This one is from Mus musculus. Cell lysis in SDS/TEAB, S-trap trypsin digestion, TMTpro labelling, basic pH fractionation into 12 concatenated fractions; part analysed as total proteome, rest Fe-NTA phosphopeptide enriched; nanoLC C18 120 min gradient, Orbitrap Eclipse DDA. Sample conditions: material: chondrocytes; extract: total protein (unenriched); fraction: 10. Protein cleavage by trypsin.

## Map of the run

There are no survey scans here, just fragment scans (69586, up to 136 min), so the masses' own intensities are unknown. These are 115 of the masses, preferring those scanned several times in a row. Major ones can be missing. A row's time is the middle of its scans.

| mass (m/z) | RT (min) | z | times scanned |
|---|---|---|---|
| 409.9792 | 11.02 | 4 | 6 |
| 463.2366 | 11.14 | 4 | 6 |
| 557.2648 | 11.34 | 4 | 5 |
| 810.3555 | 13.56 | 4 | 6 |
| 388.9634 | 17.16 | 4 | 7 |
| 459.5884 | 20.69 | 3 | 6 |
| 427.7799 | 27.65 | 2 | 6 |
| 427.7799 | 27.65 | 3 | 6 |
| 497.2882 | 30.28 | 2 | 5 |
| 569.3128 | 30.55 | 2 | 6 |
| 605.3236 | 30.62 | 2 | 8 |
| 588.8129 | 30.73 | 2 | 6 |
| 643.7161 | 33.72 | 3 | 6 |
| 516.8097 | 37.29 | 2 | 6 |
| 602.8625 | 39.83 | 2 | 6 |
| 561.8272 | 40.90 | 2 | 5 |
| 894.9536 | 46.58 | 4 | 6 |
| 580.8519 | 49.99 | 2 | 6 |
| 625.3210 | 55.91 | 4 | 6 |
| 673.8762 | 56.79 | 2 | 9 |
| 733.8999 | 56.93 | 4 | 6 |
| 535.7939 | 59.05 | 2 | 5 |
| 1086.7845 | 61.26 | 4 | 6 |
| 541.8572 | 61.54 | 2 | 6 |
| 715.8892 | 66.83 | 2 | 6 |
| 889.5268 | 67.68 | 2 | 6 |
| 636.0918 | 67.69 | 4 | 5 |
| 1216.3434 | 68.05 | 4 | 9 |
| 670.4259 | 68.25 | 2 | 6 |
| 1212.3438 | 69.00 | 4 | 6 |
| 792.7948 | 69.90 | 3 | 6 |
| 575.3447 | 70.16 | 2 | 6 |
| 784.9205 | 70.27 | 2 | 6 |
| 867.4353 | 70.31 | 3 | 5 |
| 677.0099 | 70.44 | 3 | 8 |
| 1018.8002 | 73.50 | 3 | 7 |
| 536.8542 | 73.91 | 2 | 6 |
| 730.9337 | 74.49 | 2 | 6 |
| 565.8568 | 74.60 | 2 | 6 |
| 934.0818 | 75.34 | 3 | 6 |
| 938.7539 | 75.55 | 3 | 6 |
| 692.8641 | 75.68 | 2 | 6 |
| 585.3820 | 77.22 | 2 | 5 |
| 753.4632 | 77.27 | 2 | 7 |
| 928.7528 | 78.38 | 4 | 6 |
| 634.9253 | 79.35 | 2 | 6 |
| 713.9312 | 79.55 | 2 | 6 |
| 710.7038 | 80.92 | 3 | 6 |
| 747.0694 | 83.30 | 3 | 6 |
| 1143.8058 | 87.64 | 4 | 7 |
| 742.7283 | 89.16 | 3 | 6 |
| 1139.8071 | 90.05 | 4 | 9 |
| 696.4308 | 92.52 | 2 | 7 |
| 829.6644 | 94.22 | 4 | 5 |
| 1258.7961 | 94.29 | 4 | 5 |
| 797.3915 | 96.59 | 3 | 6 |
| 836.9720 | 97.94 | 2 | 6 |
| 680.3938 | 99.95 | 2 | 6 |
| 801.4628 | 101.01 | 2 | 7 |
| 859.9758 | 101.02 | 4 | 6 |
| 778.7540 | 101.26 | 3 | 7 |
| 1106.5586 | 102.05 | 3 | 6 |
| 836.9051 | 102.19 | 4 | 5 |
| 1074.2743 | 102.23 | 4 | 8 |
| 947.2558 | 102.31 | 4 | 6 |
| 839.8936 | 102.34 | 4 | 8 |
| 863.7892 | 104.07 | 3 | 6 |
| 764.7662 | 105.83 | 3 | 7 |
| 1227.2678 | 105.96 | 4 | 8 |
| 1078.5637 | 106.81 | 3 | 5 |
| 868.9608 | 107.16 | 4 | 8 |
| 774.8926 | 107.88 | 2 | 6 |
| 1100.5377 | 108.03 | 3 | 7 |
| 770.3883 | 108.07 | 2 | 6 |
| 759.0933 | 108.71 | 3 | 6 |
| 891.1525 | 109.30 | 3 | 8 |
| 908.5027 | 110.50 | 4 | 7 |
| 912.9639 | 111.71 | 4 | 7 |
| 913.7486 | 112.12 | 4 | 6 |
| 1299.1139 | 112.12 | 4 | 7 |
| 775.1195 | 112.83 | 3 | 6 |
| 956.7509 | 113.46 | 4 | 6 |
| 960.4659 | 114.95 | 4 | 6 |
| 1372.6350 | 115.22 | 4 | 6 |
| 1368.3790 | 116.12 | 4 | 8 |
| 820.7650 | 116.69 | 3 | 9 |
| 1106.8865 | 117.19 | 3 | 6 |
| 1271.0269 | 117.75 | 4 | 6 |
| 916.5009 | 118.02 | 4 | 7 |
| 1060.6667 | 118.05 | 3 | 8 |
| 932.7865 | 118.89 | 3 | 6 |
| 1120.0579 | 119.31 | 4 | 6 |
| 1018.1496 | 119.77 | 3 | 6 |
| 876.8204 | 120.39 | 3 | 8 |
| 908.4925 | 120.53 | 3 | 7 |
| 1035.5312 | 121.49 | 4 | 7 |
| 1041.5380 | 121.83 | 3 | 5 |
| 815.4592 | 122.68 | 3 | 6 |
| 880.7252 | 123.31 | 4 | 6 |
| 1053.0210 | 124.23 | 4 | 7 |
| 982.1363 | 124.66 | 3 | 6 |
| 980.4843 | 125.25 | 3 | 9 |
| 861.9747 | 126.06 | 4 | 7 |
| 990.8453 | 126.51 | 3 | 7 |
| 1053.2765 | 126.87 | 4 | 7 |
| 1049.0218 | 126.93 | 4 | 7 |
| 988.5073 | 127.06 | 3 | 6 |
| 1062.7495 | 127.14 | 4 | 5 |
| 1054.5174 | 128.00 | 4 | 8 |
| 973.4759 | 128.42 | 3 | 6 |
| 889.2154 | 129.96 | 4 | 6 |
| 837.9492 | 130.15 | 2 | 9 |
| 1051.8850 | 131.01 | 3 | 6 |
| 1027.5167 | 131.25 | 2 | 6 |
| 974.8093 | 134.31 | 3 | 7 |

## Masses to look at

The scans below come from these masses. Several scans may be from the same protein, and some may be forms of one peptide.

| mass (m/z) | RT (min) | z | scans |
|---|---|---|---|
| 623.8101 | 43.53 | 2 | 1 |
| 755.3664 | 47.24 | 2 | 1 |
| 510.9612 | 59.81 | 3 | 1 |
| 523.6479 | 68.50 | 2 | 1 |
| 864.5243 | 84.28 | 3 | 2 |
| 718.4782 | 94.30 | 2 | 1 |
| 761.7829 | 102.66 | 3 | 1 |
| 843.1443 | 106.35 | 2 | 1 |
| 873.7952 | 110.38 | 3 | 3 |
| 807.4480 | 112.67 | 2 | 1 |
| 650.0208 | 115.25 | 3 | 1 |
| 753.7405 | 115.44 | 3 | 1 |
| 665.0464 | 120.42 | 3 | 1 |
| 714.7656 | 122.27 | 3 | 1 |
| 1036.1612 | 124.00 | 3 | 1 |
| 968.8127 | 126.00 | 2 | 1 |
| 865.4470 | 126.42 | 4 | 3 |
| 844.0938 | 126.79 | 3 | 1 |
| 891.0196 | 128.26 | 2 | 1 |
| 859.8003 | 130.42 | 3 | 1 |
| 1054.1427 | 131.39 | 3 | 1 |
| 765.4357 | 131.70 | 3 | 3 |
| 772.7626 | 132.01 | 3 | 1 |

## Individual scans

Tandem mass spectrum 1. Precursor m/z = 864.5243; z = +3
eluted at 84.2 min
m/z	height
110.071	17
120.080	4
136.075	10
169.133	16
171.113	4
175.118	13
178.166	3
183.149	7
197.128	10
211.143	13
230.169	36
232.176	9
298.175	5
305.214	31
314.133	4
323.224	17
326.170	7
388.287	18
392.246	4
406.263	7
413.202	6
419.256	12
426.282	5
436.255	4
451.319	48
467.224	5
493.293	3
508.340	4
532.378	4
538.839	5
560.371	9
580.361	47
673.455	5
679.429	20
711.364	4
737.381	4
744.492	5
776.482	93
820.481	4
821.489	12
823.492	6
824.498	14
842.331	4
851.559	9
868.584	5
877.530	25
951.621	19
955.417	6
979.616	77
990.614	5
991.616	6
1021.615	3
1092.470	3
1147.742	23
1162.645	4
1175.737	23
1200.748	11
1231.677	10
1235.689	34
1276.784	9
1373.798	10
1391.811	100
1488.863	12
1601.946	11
Candidates:
1) [TMTpro]-NK[TMTpro]QPVTDPLLTPVEK[TMTpro], firm
Protein: U3 small nucleolar RNA-associated protein 14 homolog A (Utp14a, Q640M1)
Peak labels: b7 (1391.811) | y4 (776.482) | b3 (979.616) | y1 (451.319) | y2 (580.361) | intact tag (305.214) | y5 (877.530) | b5 (1175.737) | a5 (1147.742) | y3 (679.429) | a3 (951.621) | int(PV-CO) (169.133) | int(PL) (211.143) | b8 (1488.863) | b1 (419.256) | b9 (1601.946) | y8 (1200.748) | b7-H2O (1373.798) | int(PV) (197.128) | b6 (1276.784) | b2 (851.559) | int(PL-CO) (183.149) | int(DPL) (326.170) | int(PVTD) (413.202) | y6 M+1 (991.616) | y6 (990.614) | b4²⁺ (538.839) | b2²⁺ (426.282) | int(PVT) (298.175) | int(TDP) (314.133)

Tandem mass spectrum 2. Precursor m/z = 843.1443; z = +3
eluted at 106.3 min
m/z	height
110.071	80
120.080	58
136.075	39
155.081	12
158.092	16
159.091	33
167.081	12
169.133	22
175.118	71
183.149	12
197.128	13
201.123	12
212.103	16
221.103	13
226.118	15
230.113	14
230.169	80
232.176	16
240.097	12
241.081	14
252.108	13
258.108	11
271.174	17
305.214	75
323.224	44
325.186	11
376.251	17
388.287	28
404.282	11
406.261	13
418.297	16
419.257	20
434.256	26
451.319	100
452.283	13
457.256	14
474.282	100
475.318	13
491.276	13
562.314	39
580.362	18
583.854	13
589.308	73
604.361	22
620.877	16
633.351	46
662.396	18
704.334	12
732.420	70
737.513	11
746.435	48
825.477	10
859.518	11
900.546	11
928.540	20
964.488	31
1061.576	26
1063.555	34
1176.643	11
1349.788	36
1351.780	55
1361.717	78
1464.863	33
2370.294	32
Candidates:
1) [TMTpro]-K[TMTpro]VQSDGQIVFIDDWIR, firm
Protein: ATP-dependent RNA helicase A (Dhx9, O70133)
Peak labels: y3 (474.282) | y11 (1361.717) | intact tag (305.214) | y4 (589.308) | y1 (175.118) | imm(F) (120.080) | b7 (1351.780) | y8 (1063.555) | b8 (1464.863) | imm(W) (159.091) | y7 (964.488) | y2-NH3 (271.174) | y1-NH3 (158.092) | y3-NH3 (457.256) | b5²⁺ (583.854) | y5 (704.334) | b1 (737.513) | y9 (1176.643)

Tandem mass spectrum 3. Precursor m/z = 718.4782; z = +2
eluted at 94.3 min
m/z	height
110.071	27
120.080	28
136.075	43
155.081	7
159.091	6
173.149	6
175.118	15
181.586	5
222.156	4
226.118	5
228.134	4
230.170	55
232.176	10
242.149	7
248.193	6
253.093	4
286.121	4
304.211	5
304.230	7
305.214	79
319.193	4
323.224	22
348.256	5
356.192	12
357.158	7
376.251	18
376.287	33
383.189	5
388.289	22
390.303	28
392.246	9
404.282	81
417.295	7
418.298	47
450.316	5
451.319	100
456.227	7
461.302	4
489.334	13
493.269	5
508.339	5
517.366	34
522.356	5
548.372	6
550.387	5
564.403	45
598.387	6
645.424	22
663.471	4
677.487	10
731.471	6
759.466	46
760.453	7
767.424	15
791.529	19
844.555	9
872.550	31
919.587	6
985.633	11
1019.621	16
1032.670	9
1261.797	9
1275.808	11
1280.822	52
Candidates:
1) [TMTpro]-VLQNLLK[TMTpro], tentative
2) [TMTpro]-VLQNIIK[TMTpro], tentative
Leucine and isoleucine cannot be told apart here.
Protein: Midasin (Mdn1, A2ANY6) (or a close relative)
Peak labels (top candidate): y1 (451.319) | b1 (404.282) | intact tag (305.214) | b4 (759.466) | y2 (564.403) | b2 (517.366) | a1 (376.287) | b5 (872.550) | b3 (645.424) | y4 (791.529) | int(LQN) (356.192) | b6 (985.633) | y3 (677.487) | a5 (844.555) | y6 (1032.670) | y5 (919.587) | a4 (731.471)

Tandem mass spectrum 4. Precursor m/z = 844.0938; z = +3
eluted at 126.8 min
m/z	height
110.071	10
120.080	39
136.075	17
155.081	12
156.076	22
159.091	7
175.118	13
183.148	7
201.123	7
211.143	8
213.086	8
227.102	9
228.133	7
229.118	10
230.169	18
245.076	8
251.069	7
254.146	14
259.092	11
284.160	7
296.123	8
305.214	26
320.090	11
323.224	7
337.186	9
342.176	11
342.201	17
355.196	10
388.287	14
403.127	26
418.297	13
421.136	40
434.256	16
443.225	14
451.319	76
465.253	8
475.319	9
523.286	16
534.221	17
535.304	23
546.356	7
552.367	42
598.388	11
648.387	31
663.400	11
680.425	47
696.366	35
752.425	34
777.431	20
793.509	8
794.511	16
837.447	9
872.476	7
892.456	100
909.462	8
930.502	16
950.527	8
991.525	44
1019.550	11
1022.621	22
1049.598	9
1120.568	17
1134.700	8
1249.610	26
Candidates:
1) [TMTpro]-ETIEDVEEMLNNLPGVTSVH, firm
Protein: 26S proteasome non-ATPase regulatory subunit 13 (Psmd13, Q9WVJ2)
Peak labels: b5 (892.456) | b6 (991.525) | y7 (696.366) | b3 (648.387) | b8 (1249.610) | intact tag (305.214) | b2 (535.304) | y1 (156.076) | b4 (777.431) | b7 (1120.568) | b1 (434.256) | y4 (443.225) | y3 (342.176) | imm(H) (110.071) | int(PGVT) (355.196)

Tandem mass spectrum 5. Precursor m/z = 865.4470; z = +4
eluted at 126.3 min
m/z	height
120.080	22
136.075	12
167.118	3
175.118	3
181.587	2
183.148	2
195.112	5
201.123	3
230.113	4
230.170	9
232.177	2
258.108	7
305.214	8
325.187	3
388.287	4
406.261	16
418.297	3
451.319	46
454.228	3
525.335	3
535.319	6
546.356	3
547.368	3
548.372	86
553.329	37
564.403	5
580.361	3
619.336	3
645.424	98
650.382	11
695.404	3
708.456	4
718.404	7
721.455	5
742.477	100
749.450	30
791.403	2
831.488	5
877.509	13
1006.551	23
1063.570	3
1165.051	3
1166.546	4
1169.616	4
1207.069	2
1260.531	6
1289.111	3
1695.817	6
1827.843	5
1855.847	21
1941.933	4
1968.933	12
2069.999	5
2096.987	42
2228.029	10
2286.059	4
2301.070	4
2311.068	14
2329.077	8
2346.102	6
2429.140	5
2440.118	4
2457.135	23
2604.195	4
Candidates:
1) [TMTpro]-TFPVQEYFLEDC[Carbamidomethyl]IQMTQFIPPPK[TMTpro] plus a sodium ion in place of a proton (+21.982 Da), site not determined, good
Protein: ATP-dependent RNA helicase A (Dhx9, O70133)
Peak labels: y4 (742.477) | y3 (645.424) | y2 (548.372) | y1 (451.319) | b14 (2096.987) | b2 (553.329) | b4 (749.450) | b17 (2457.135) | b6 (1006.551) | imm(F) (120.080) | b12 (1855.847) | b1 (406.261) | b16-H2O (2311.068) | b5 (877.509) | b13 (1968.933) | imm(Y) (136.075) | b3 (650.382) | b15 (2228.029) | intact tag (305.214) | b16 (2329.077) | int(QE) (258.108) | b2-H2O (535.319) | b11 (1695.817) | a12 (1827.843) | int(PP) (195.112) | a17 (2429.140) | a4 (721.455) | b7 (1169.616) | b17-NH3 (2440.118) | b18 (2604.195) | int(TQ) (230.113) | a16 (2301.070) | a2 (525.335) | int(PVQ) (325.187) | int(PVQE) (454.228) | int(PP-CO) (167.118)

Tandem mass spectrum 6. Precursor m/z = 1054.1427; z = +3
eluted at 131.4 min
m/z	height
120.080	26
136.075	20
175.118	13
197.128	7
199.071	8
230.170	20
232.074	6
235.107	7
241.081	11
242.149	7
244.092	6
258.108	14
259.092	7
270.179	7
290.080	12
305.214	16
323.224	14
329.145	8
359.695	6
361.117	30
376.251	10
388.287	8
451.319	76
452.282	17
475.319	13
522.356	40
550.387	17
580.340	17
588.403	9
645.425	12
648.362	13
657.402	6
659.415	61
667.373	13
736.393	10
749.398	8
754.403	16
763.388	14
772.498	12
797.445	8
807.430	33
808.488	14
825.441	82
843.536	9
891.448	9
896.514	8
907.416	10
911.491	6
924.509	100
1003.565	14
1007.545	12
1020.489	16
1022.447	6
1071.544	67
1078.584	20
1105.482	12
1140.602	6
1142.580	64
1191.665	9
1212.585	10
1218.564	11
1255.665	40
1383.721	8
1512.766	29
Candidates:
1) [TMTpro]-ASGQDQEEEEIEDILM[Oxidation]DTEEELMR isolated at M+1, good
Protein: Midasin (Mdn1, A2ANY6)
Peak labels: b7 (1020.489) | intact tag (305.214) | b5 (763.388) | y1 (175.118) | b4 (648.362) | y9-CH4SO (1105.482) | y10-CH4SO (1218.564) | y7 (907.416) | b1 (376.251) | b6 (891.448) | y8 (1022.447)

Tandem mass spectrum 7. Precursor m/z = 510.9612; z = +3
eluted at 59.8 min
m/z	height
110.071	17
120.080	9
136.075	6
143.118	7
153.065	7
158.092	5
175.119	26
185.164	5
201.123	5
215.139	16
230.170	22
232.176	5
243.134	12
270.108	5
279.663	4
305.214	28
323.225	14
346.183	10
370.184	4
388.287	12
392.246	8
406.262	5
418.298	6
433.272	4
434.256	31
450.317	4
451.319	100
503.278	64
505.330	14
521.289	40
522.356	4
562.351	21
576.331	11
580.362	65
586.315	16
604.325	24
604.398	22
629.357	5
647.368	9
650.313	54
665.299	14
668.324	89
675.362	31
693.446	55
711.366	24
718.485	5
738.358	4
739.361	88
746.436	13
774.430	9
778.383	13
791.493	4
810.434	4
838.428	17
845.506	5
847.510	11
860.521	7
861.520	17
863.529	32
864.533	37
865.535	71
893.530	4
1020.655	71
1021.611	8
Candidates:
1) [TMTpro]-ESM[Oxidation]AVLEK[TMTpro], firm
Protein: Calcium-binding protein 39 (Cab39, Q06138)
Peak labels: y1 (451.319) | b3 (668.324) | b4 (739.361) | y2 (580.362) | b2-H2O (503.278) | y3 (693.446) | b3-H2O (650.313) | b2 (521.289) | b1 (434.256) | b4-CH4SO (675.362) | intact tag (305.214) | a4 (711.366) | b3-CH4SO (604.325) | y2-H2O (562.351) | b5 (838.428) | int(LE-CO) (215.139) | int(LE) (243.134) | b5-CH4SO (774.430) | a1 (406.262) | a5 (810.434)

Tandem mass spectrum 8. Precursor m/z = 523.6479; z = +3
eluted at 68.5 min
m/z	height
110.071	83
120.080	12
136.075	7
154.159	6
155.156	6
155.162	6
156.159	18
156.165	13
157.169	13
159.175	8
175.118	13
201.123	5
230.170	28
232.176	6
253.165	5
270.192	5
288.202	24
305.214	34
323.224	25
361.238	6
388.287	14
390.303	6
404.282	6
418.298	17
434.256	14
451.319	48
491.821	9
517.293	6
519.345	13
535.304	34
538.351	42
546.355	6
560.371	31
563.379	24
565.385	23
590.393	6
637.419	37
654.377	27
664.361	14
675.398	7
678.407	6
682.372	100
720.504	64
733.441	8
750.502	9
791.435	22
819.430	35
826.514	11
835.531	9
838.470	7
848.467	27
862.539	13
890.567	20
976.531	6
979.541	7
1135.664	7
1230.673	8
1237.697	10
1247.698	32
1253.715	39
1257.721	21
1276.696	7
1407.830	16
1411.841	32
Candidates:
1) [TMTpro]-ETFHLVSK[TMTpro], firm
Protein: AP-3 complex subunit sigma-1 (Ap3s1, Q9DCR2)
Peak labels: b3 (682.372) | imm(H) (110.071) | y1 (451.319) | y2 (538.351) | y3 (637.419) | b4 (819.430) | b2 (535.304) | intact tag (305.214) | a3 (654.377) | a4 (791.435) | b3-H2O (664.361) | b1 (434.256) | imm(F) (120.080) | y4 (750.502) | b2-H2O (517.293)

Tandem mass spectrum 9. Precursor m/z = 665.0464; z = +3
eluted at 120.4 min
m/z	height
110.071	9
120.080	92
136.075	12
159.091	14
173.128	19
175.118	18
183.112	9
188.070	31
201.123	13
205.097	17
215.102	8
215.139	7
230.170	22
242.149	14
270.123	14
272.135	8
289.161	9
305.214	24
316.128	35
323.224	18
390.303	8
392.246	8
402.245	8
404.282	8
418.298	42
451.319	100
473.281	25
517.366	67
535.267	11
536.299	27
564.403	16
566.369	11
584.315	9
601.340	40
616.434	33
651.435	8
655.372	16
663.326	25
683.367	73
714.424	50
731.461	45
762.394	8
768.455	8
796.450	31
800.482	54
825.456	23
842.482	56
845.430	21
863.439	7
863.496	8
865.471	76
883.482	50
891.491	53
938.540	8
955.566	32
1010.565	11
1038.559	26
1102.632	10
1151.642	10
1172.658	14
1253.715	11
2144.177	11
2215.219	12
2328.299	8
Candidates:
1) [TMTpro]-LVVDC[Carbamidomethyl]FLQLQALNR, firm
Protein: Midasin (Mdn1, A2ANY6)
Peak labels: imm(F) (120.080) | b2 (517.366) | y7 (842.482) | b5 (891.491) | y6 (714.424) | b4 (731.461) | b1 (418.298) | y5 (601.340) | b3 (616.434) | y8 (955.566) | b6 (1038.559) | y4 (473.281) | intact tag (305.214) | y7-NH3 (825.456) | y1 (175.118) | int(LQ) (242.149) | a6 (1010.565) | b7 (1151.642) | y9 (1102.632) | y5-NH3 (584.315) | y2 (289.161) | y2-NH3 (272.135) | a5 (863.496) | y8-NH3 (938.540) | y3 (402.245) | a1 (390.303) | int(VD) (215.102)

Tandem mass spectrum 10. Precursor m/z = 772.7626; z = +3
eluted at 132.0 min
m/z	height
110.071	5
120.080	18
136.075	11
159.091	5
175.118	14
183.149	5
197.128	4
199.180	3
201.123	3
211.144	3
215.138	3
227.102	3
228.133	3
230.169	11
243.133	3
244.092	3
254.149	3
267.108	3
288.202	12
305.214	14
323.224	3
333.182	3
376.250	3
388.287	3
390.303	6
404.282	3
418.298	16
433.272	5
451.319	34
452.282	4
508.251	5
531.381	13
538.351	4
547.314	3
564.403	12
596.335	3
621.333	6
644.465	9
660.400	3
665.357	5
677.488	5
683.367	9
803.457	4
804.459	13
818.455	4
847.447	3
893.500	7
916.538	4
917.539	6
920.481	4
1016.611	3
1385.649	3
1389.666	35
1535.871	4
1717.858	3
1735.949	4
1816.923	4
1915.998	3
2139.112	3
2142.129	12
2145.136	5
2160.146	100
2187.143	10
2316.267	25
Candidates:
1) [TMTpro]-FEAEILEAISSNSVVIIR plus a sodium ion in place of a proton (+21.982 Da), site not determined, tentative
Protein: ATP-dependent RNA helicase A (Dhx9, O70133), if the peptide is right
Peak labels: p (2316.267) | imm(F) (120.080) | intact tag (305.214) | y1 (175.118) | y2 (288.202) | b1 (452.282) | y14 (1535.871) | b14 (1816.923) | y16 (1735.949) | b15 (1915.998) | b13 (1717.858)

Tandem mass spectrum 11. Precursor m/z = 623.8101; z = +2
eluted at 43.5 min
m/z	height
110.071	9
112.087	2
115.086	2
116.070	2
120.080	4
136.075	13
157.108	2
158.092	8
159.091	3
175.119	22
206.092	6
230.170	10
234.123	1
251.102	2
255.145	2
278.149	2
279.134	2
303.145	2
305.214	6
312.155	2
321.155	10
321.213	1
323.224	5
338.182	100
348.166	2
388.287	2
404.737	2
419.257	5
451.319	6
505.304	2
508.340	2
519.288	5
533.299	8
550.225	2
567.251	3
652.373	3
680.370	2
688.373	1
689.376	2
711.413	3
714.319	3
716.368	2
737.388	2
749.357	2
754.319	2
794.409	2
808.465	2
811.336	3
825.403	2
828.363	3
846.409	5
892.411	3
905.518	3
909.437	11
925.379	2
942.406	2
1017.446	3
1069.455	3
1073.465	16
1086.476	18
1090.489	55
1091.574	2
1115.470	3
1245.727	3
Candidates:
1) [TMTpro]-NNFGGDYR, firm
Protein: ATP-dependent RNA helicase A (Dhx9, O70133)
Peak labels: y2 (338.182) | y1 (175.119) | imm(Y) (136.075) | b6 (909.437) | y2-NH3 (321.155) | b2 (533.299) | y1-NH3 (158.092) | intact tag (305.214) | b1 (419.257) | imm(F) (120.080) | y5 (567.251) | y7-NH3 (811.336) | a3 (652.373) | b6-NH3 (892.411) | y7 (828.363) | y6 (714.319) | a2 (505.304) | b3 (680.370) | y5-NH3 (550.225) | imm(R-NH3) (112.087) | y1-H2O (157.108) | b5 (794.409) | b4 (737.388)

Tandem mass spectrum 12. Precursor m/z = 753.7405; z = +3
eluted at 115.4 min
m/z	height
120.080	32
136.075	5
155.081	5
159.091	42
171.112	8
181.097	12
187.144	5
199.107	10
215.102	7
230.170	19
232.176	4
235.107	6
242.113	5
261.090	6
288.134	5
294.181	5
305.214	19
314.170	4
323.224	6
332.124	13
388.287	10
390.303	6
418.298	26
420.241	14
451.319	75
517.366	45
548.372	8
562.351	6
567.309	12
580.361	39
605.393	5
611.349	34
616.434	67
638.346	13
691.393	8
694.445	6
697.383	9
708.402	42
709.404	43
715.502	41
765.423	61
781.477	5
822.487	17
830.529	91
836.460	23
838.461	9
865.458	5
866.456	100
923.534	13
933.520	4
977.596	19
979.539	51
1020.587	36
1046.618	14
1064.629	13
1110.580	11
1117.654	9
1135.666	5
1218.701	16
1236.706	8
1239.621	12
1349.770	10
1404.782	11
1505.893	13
Candidates:
1) [TMTpro]-DFADILMEPTLEEK[TMTpro], firm
Protein: Midasin (Mdn1, A2ANY6)
Peak labels: b5 (866.456) | y1 (451.319) | b6 (979.539) | y3 (709.404) | y2 (580.361) | y6 (1020.587) | imm(F) (120.080) | intact tag (305.214) | y4 (822.487) | b1 (420.241) | b3 (638.346) | y5 (923.534) | b2 (567.309) | b8 (1239.621) | b7 (1110.580) | a5 (838.461) | y9²⁺ (697.383) | y3-H2O (691.393) | y2-H2O (562.351)

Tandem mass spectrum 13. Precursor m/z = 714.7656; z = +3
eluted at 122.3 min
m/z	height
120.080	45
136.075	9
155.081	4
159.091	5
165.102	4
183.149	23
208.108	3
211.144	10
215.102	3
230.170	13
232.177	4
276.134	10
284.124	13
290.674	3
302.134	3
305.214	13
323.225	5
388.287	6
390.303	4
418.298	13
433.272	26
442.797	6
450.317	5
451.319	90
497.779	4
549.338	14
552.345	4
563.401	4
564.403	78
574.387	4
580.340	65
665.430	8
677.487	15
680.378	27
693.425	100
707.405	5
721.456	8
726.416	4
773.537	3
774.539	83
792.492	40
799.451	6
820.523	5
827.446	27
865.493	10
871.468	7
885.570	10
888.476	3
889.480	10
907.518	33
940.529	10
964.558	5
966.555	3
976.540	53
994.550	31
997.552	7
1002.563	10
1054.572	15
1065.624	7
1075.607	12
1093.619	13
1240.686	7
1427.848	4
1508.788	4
Candidates:
1) [TMTpro]-QFLVDSVFQPILK[TMTpro], firm
Protein: Midasin (Mdn1, A2ANY6)
Peak labels: b3 (693.425) | y1 (451.319) | y4 (774.539) | y2 (564.403) | b2 (580.340) | b6-H2O (976.540) | imm(F) (120.080) | b4 (792.492) | b5 (907.518) | b6 (994.550) | b1 (433.272) | int(PI-CO) (183.149) | y3 (677.487) | b7 (1093.619) | int(VDS-H2O) (284.124) | intact tag (305.214) | b7-H2O (1075.607) | int(FQ) (276.134) | int(PI) (211.144) | y5-NH3 (885.570) | a3 (665.430) | b8 (1240.686) | a7 (1065.624) | a2 (552.345) | int(VDS) (302.134) | int(VD) (215.102) | a6 (966.555)

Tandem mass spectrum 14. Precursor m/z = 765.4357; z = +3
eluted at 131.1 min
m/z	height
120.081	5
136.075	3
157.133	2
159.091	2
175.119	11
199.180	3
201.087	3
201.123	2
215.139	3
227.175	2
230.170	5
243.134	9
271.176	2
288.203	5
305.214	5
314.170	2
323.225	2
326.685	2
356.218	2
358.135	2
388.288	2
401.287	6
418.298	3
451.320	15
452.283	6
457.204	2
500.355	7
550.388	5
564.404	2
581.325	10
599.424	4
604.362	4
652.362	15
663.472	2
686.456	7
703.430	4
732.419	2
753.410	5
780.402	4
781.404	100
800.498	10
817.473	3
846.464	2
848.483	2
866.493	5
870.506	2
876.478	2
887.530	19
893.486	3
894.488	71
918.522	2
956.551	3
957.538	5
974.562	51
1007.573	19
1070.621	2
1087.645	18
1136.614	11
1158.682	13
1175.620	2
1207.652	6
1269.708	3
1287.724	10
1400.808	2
Candidates:
1) [TMTpro]-FEAEILEAISSNSVVIIR, firm
Protein: ATP-dependent RNA helicase A (Dhx9, O70133)
Peak labels: b4 (781.404) | b5 (894.488) | y9 (974.562) | y8 (887.530) | b6 (1007.573) | y10 (1087.645) | b3 (652.362) | y11 (1158.682) | b7 (1136.614) | y1 (175.119) | b2 (581.325) | y7 (800.498) | y12 (1287.724) | int(EI) (243.134) | y6 (686.456) | y4 (500.355) | y3 (401.287) | b8 (1207.652) | b1 (452.283) | y9-NH3 (957.538) | intact tag (305.214) | imm(F) (120.081) | a5 (866.493) | y2 (288.203) | a4 (753.410) | y5 (599.424) | int(EA) (201.087) | y9-H2O (956.551) | y12-H2O (1269.708) | int(IL-CO) (199.180) | int(EI-CO) (215.139) | int(AEI) (314.170) | int(IL) (227.175) | y2-NH3 (271.176) | y13 (1400.808) | int(IS) (201.123) | b5-H2O (876.478) | y8-NH3 (870.506) | int(EIL) (356.218) | y10-NH3 (1070.621) | y16-H2O²⁺ (848.483)

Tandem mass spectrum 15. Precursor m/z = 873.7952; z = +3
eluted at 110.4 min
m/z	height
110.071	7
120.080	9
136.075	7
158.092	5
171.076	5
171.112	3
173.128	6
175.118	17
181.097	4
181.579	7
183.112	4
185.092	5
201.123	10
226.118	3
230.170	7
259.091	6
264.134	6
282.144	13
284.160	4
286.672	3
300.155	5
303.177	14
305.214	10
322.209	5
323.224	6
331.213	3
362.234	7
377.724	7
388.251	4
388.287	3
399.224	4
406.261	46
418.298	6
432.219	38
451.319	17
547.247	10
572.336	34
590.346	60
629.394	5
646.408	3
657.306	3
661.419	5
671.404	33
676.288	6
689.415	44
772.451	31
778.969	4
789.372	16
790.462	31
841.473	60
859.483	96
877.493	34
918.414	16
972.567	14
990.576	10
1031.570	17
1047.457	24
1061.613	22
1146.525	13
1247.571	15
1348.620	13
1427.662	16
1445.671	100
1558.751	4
Candidates:
1) [TMTpro]-TPSVTSLALPTTVEELEDEGAR, firm
Protein: U3 small nucleolar RNA-associated protein 14 homolog A (Utp14a, Q640M1)
Peak labels: y13 (1445.671) | b6-H2O (859.483) | b3 (590.346) | b1 (406.261) | b4 (689.415) | y4 (432.219) | b3-H2O (572.336) | b6 (877.493) | b4-H2O (671.404) | b5 (790.462) | b5-H2O (772.451) | y9 (1047.457) | b8 (1061.613) | y1 (175.118) | y8 (918.414) | y13-H2O (1427.662) | y7 (789.372) | y11 (1247.571) | y3 (303.177) | b7-H2O (972.567) | y12 (1348.620) | y10 (1146.525) | int(PTT-H2O) (282.144) | intact tag (305.214) | y5 (547.247) | b7 (990.576) | int(VT) (201.123) | int(VT-CO) (173.128) | y6 (676.288) | int(EE) (259.091) | int(PTT) (300.155) | y1-NH3 (158.092) | a4 (661.419) | int(PS) (185.092) | int(PSV) (284.160) | y14 (1558.751) | int(VT-H2O) (183.112) | int(PTTV) (399.224) | int(PTTVEE) (657.306)

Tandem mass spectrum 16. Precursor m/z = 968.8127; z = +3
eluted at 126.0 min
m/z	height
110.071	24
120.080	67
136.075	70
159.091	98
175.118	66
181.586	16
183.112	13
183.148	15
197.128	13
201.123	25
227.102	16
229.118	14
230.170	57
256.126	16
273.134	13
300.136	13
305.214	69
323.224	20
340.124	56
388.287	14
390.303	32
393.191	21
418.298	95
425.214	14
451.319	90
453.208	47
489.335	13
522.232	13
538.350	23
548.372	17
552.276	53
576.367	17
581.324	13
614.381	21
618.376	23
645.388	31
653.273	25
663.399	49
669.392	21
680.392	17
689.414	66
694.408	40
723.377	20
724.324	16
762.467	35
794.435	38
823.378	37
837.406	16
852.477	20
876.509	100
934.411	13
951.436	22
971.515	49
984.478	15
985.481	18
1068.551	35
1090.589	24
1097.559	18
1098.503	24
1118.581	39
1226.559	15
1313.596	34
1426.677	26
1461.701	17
Candidates:
1) [TMTpro]-IASSVNWSDVDLSQFQGLMESMR, firm
Protein: Forkhead box protein J3 (Foxj3, Q8BUR3)
Peak labels: b6 (876.509) | imm(W) (159.091) | b1 (418.298) | intact tag (305.214) | imm(F) (120.080) | y1 (175.118) | b4 (663.399) | y7 (823.378) | b5 (762.467) | y11 (1313.596) | a1 (390.303) | b4-H2O (645.388) | y12 (1426.677) | y5 (653.273) | int(LS) (201.123) | y9 (1098.503) | y8 (951.436) | y3 (393.191) | b3 (576.367) | a3 (548.372) | y10 (1226.559) | int(DL) (229.118) | int(LS-H2O) (183.112) | b2 (489.335) | y8-NH3 (934.411) | y4 (522.232)

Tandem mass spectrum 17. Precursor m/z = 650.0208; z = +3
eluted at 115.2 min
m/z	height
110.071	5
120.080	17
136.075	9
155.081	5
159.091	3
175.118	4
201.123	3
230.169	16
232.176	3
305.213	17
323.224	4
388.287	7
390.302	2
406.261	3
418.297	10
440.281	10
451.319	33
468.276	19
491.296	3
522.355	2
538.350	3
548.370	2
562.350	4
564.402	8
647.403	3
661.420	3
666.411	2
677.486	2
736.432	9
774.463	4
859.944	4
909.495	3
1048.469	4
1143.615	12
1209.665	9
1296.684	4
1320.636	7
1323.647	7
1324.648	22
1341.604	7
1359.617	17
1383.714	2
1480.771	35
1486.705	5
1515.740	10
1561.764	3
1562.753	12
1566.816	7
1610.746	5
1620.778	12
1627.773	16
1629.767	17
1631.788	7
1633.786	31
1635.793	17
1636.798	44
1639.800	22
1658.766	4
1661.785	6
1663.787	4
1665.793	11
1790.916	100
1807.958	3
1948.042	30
Candidates: none found

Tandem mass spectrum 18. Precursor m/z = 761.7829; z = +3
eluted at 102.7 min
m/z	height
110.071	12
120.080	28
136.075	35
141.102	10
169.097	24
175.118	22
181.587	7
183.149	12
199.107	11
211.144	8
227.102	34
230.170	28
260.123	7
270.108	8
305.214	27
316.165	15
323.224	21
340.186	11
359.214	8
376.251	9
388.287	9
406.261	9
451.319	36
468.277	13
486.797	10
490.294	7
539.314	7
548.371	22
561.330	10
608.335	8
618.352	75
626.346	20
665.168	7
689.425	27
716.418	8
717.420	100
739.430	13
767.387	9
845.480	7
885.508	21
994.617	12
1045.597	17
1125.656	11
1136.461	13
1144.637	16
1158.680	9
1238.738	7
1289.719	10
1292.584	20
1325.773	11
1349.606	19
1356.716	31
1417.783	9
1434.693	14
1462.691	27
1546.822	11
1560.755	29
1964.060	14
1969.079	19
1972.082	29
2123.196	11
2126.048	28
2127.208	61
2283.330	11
Candidates:
1) [TMTpro]-K[TMTpro]EQMISLQNLLTTR, firm
Protein: U3 small nucleolar RNA-associated protein 14 homolog A (Utp14a, Q640M1)
Peak labels: y6 (717.420) | intact tag (305.214) | y1 (175.118) | y9 (1045.597) | b3 (994.617) | y13 (1546.822) | p (2283.330) | b4 (1125.656) | b6 (1325.773) | y11 (1289.719) | y12 (1417.783) | y10 (1158.680) | y6²⁺ (359.214) | b5 (1238.738) | y7 (845.480) | y4 (490.294)

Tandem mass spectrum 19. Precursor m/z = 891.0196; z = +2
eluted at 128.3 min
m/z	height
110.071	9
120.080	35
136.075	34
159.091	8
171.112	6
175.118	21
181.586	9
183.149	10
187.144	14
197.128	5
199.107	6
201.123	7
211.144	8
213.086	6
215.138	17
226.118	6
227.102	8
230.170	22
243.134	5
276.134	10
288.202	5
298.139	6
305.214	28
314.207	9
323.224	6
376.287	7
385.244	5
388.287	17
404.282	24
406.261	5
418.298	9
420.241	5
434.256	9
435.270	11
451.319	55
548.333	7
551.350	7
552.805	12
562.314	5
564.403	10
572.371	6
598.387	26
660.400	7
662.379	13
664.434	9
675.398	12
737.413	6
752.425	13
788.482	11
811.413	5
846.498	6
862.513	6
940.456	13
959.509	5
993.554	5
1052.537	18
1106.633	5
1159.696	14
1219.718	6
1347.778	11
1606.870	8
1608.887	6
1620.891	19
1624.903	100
Candidates:
1) [TMTpro]-EQLLMNALLYLR, firm
Protein: Midasin (Mdn1, A2ANY6)
Peak labels: imm(Y) (136.075) | intact tag (305.214) | y1 (175.118) | b3 (675.398) | b4 (788.482) | y11 (1347.778) | b1 (434.256) | y5-NH3 (660.400) | y7 (862.513) | y10 (1219.718) | y8 (993.554) | a1 (406.261) | y9 (1106.633) | b2 (562.314) | y2 (288.202)

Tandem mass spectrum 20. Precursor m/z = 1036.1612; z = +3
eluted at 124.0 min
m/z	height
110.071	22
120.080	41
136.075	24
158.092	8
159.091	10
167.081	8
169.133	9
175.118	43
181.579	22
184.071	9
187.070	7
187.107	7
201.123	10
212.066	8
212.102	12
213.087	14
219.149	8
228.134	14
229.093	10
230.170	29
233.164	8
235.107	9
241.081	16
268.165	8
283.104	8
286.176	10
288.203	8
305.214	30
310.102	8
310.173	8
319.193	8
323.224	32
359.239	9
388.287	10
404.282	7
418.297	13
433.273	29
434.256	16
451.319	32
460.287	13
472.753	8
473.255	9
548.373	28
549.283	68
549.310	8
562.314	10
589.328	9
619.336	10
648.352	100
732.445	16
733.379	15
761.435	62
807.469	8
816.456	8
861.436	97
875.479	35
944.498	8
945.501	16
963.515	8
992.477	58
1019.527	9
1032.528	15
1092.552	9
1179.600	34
Candidates:
1) [TMTpro]-QEGNQMVEESFVEDFSEQVETAIR isolated at M+1, firm
Protein: Midasin (Mdn1, A2ANY6)
Peak labels: b5 (861.436) | b6 (992.477) | y1 (175.118) | imm(F) (120.080) | y10 (1179.600) | intact tag (305.214) | b1 (433.273) | y8 (945.501) | y9 (1032.528) | b4 (733.379) | y4 (460.287) | b2 (562.314) | b3 (619.336) | int(TAI) (286.176) | y8²⁺ (473.255) | y3 (359.239) | y5 (589.328) | y2 (288.203) | y1-NH3 (158.092) | int(TAI-H2O) (268.165) | y7 (816.456)

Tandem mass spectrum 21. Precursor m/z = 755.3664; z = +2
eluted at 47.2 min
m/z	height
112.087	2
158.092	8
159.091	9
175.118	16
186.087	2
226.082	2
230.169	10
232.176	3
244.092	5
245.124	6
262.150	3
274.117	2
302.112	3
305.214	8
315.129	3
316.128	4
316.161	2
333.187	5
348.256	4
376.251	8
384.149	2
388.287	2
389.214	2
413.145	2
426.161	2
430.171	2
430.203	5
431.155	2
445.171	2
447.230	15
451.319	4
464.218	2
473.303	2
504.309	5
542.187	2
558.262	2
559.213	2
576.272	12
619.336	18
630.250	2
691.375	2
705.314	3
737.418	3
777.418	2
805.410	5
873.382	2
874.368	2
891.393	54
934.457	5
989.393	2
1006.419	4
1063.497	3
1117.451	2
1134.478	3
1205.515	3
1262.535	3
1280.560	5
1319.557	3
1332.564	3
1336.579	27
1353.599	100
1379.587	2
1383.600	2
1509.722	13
Candidates:
1) [TMTpro]-AQDWEENASR, firm
Protein: Midasin (Mdn1, A2ANY6)
Peak labels: y7 (891.393) | b3 (619.336) | y1 (175.118) | y4 (447.230) | p (1509.722) | y5 (576.272) | imm(W) (159.091) | b1 (376.251) | y1-NH3 (158.092) | intact tag (305.214) | y2-NH3 (245.124) | y4-NH3 (430.203) | b5 (934.457) | y3 (333.187) | b4 (805.410) | int(QD) (244.092) | b2 (504.309) | a1 (348.256) | y8 (1006.419) | int(WE) (316.128) | int(ENA) (315.129) | y2 (262.150) | b6 (1063.497) | y6 (705.314) | y9 (1134.478) | int(DW) (302.112) | y9-NH3 (1117.451) | int(NA) (186.087) | int(DWE-H2O) (413.145) | y7-H2O (873.382) | y3-NH3 (316.161) | y5-H2O (558.262) | a4 (777.418) | y8-NH3 (989.393) | imm(R-NH3) (112.087) | int(DW-CO) (274.117) | int(QDW) (430.171) | int(DWE) (431.155) | y7-NH3 (874.368) | int(QDWE) (559.213) | int(WEE) (445.171)

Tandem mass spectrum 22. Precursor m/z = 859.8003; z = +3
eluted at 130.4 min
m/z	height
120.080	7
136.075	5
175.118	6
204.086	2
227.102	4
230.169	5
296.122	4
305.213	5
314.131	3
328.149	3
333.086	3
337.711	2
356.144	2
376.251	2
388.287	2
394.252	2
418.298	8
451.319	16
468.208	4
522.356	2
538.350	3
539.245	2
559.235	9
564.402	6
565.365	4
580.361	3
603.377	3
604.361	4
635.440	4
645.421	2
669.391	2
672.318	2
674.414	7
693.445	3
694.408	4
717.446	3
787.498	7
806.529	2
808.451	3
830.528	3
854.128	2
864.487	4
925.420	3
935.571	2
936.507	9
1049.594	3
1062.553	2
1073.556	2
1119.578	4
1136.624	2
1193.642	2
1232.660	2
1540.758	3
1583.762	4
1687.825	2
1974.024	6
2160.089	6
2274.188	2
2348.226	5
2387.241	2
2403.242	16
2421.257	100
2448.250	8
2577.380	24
Candidates:
1) [TMTpro]-LGELLFPSSLAGETLGSFSGLR with a sodium ion in place of a proton (+21.982 Da) (unlocalised), tentative
Protein: Nuclear pore complex protein Nup214 (Nup214, Q80U93), if the peptide is right
Peak labels: p (2577.380) | b1 (418.298) | imm(F) (120.080) | y1 (175.118) | y21 (2160.089) | y19 (1974.024) | intact tag (305.213) | y16-NH3 (1583.762) | b3 (604.361) | b4 (717.446) | b5 (830.528) | p-NH3³⁺ (854.128)

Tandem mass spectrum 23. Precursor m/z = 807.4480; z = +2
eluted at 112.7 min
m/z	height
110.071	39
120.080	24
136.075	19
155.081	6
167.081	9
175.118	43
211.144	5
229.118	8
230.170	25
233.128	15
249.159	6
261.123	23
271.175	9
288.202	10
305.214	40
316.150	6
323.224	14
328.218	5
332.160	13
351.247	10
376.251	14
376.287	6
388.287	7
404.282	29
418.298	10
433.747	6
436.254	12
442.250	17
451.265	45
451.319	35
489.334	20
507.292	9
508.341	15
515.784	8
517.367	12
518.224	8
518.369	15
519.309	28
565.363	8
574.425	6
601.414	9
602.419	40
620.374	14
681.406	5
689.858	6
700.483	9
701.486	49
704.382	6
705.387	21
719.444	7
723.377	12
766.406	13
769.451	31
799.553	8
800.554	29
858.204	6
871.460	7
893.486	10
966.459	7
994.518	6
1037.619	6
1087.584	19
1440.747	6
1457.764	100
Candidates:
1) [TMTpro]-MALVESLDYLR, firm
Protein: Midasin (Mdn1, A2ANY6)
Peak labels: y3 (451.265) | y1 (175.118) | intact tag (305.214) | imm(Y) (136.075) | b3 (620.374) | y6 (766.406) | b1 (436.254) | y2 (288.202) | y2-NH3 (271.175) | b2 (507.292) | b4 (719.444) | y8 (994.518)
Probable second peptide in the scan: [TMTpro]-ALIVVPYAEGVIPDETK[TMTpro], 3+, precursor 808.14. Ions: y1 (451.319) | b2 (489.334) | b3 (602.419) | y3 (681.406) | b4 (701.486) | b5 (800.554) | y5 (893.486)

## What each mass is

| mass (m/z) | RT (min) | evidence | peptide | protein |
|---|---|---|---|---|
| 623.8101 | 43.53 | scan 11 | [TMTpro]-NNFGGDYR | Dhx9 |
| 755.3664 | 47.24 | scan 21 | [TMTpro]-AQDWEENASR | Mdn1 |
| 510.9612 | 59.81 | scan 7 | [TMTpro]-ESM[Oxidation]AVLEK[TMTpro] | Cab39 |
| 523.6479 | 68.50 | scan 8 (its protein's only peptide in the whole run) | [TMTpro]-ETFHLVSK[TMTpro] | Ap3s1 (rests on one peptide) |
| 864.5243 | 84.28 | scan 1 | [TMTpro]-NK[TMTpro]QPVTDPLLTPVEK[TMTpro] | Utp14a |
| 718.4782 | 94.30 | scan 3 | [TMTpro]-VLQNLLK[TMTpro] (I or L uncertain) | Mdn1 (or a close relative) |
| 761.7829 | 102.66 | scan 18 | [TMTpro]-K[TMTpro]EQMISLQNLLTTR | Utp14a |
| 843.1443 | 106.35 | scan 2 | [TMTpro]-K[TMTpro]VQSDGQIVFIDDWIR | Dhx9 |
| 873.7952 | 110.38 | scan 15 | [TMTpro]-TPSVTSLALPTTVEELEDEGAR | Utp14a |
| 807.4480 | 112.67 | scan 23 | [TMTpro]-MALVESLDYLR | Mdn1 |
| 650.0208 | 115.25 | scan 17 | unlabelled | - |
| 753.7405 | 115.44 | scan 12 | [TMTpro]-DFADILMEPTLEEK[TMTpro] | Mdn1 |
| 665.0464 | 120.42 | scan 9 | [TMTpro]-LVVDC[Carbamidomethyl]FLQLQALNR | Mdn1 |
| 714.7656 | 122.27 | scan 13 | [TMTpro]-QFLVDSVFQPILK[TMTpro] | Mdn1 |
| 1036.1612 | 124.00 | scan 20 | [TMTpro]-QEGNQMVEESFVEDFSEQVETAIR isolated at M+1 | Mdn1 |
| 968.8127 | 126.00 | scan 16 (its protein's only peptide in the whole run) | [TMTpro]-IASSVNWSDVDLSQFQGLMESMR | Foxj3 (rests on one peptide) |
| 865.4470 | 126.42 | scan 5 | [TMTpro]-TFPVQEYFLEDC[Carbamidomethyl]IQMTQFIPPPK[TMTpro] with a sodium ion in place of a proton (+21.982 Da) (unlocalised) | Dhx9 |
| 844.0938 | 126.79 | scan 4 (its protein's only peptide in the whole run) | [TMTpro]-ETIEDVEEMLNNLPGVTSVH | Psmd13 (rests on one peptide) |
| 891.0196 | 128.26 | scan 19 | [TMTpro]-EQLLMNALLYLR | Mdn1 |
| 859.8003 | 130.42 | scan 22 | [TMTpro]-LGELLFPSSLAGETLGSFSGLR, carrying a sodium ion in place of a proton (+21.982 Da) at an undetermined site (only a guess) | Nup214, if the peptide is right |
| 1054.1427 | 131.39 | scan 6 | [TMTpro]-ASGQDQEEEEIEDILM[Oxidation]DTEEELMR isolated at M+1 | Mdn1 |
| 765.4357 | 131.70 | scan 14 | [TMTpro]-FEAEILEAISSNSVVIIR | Dhx9 |
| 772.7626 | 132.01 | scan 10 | [TMTpro]-FEAEILEAISSNSVVIIR plus a sodium ion in place of a proton (+21.982 Da), site not determined (only a guess) | Dhx9, if the peptide is right |

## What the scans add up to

- Scans 1, 15 and 18: 3 peptides of U3 small nucleolar RNA-associated protein 14 homolog A (Utp14a, Q640M1). These scans cover residues 195-209 and 551-586 of its 767 residues.
- Scans 2, 5, 11 and 14: 4 peptides of ATP-dependent RNA helicase A (Dhx9, O70133). These scans cover residues 395-412, 569-591, 1076-1091 and 1332-1339 of its 1380 residues. Scan 10 may belong here too.
- Scans 3, 6, 9, 12, 13, 19, 20, 21 and 23: 9 peptides of Midasin (Mdn1, A2ANY6). These scans cover residues 2807-2820, 3356-3362, 3487-3498, 3575-3588, 3775-3784, 4447-4457, 4480-4503, 5170-5193 and 5260-5272 of its 5589 residues. 1 of the peptides could also come from a close relative.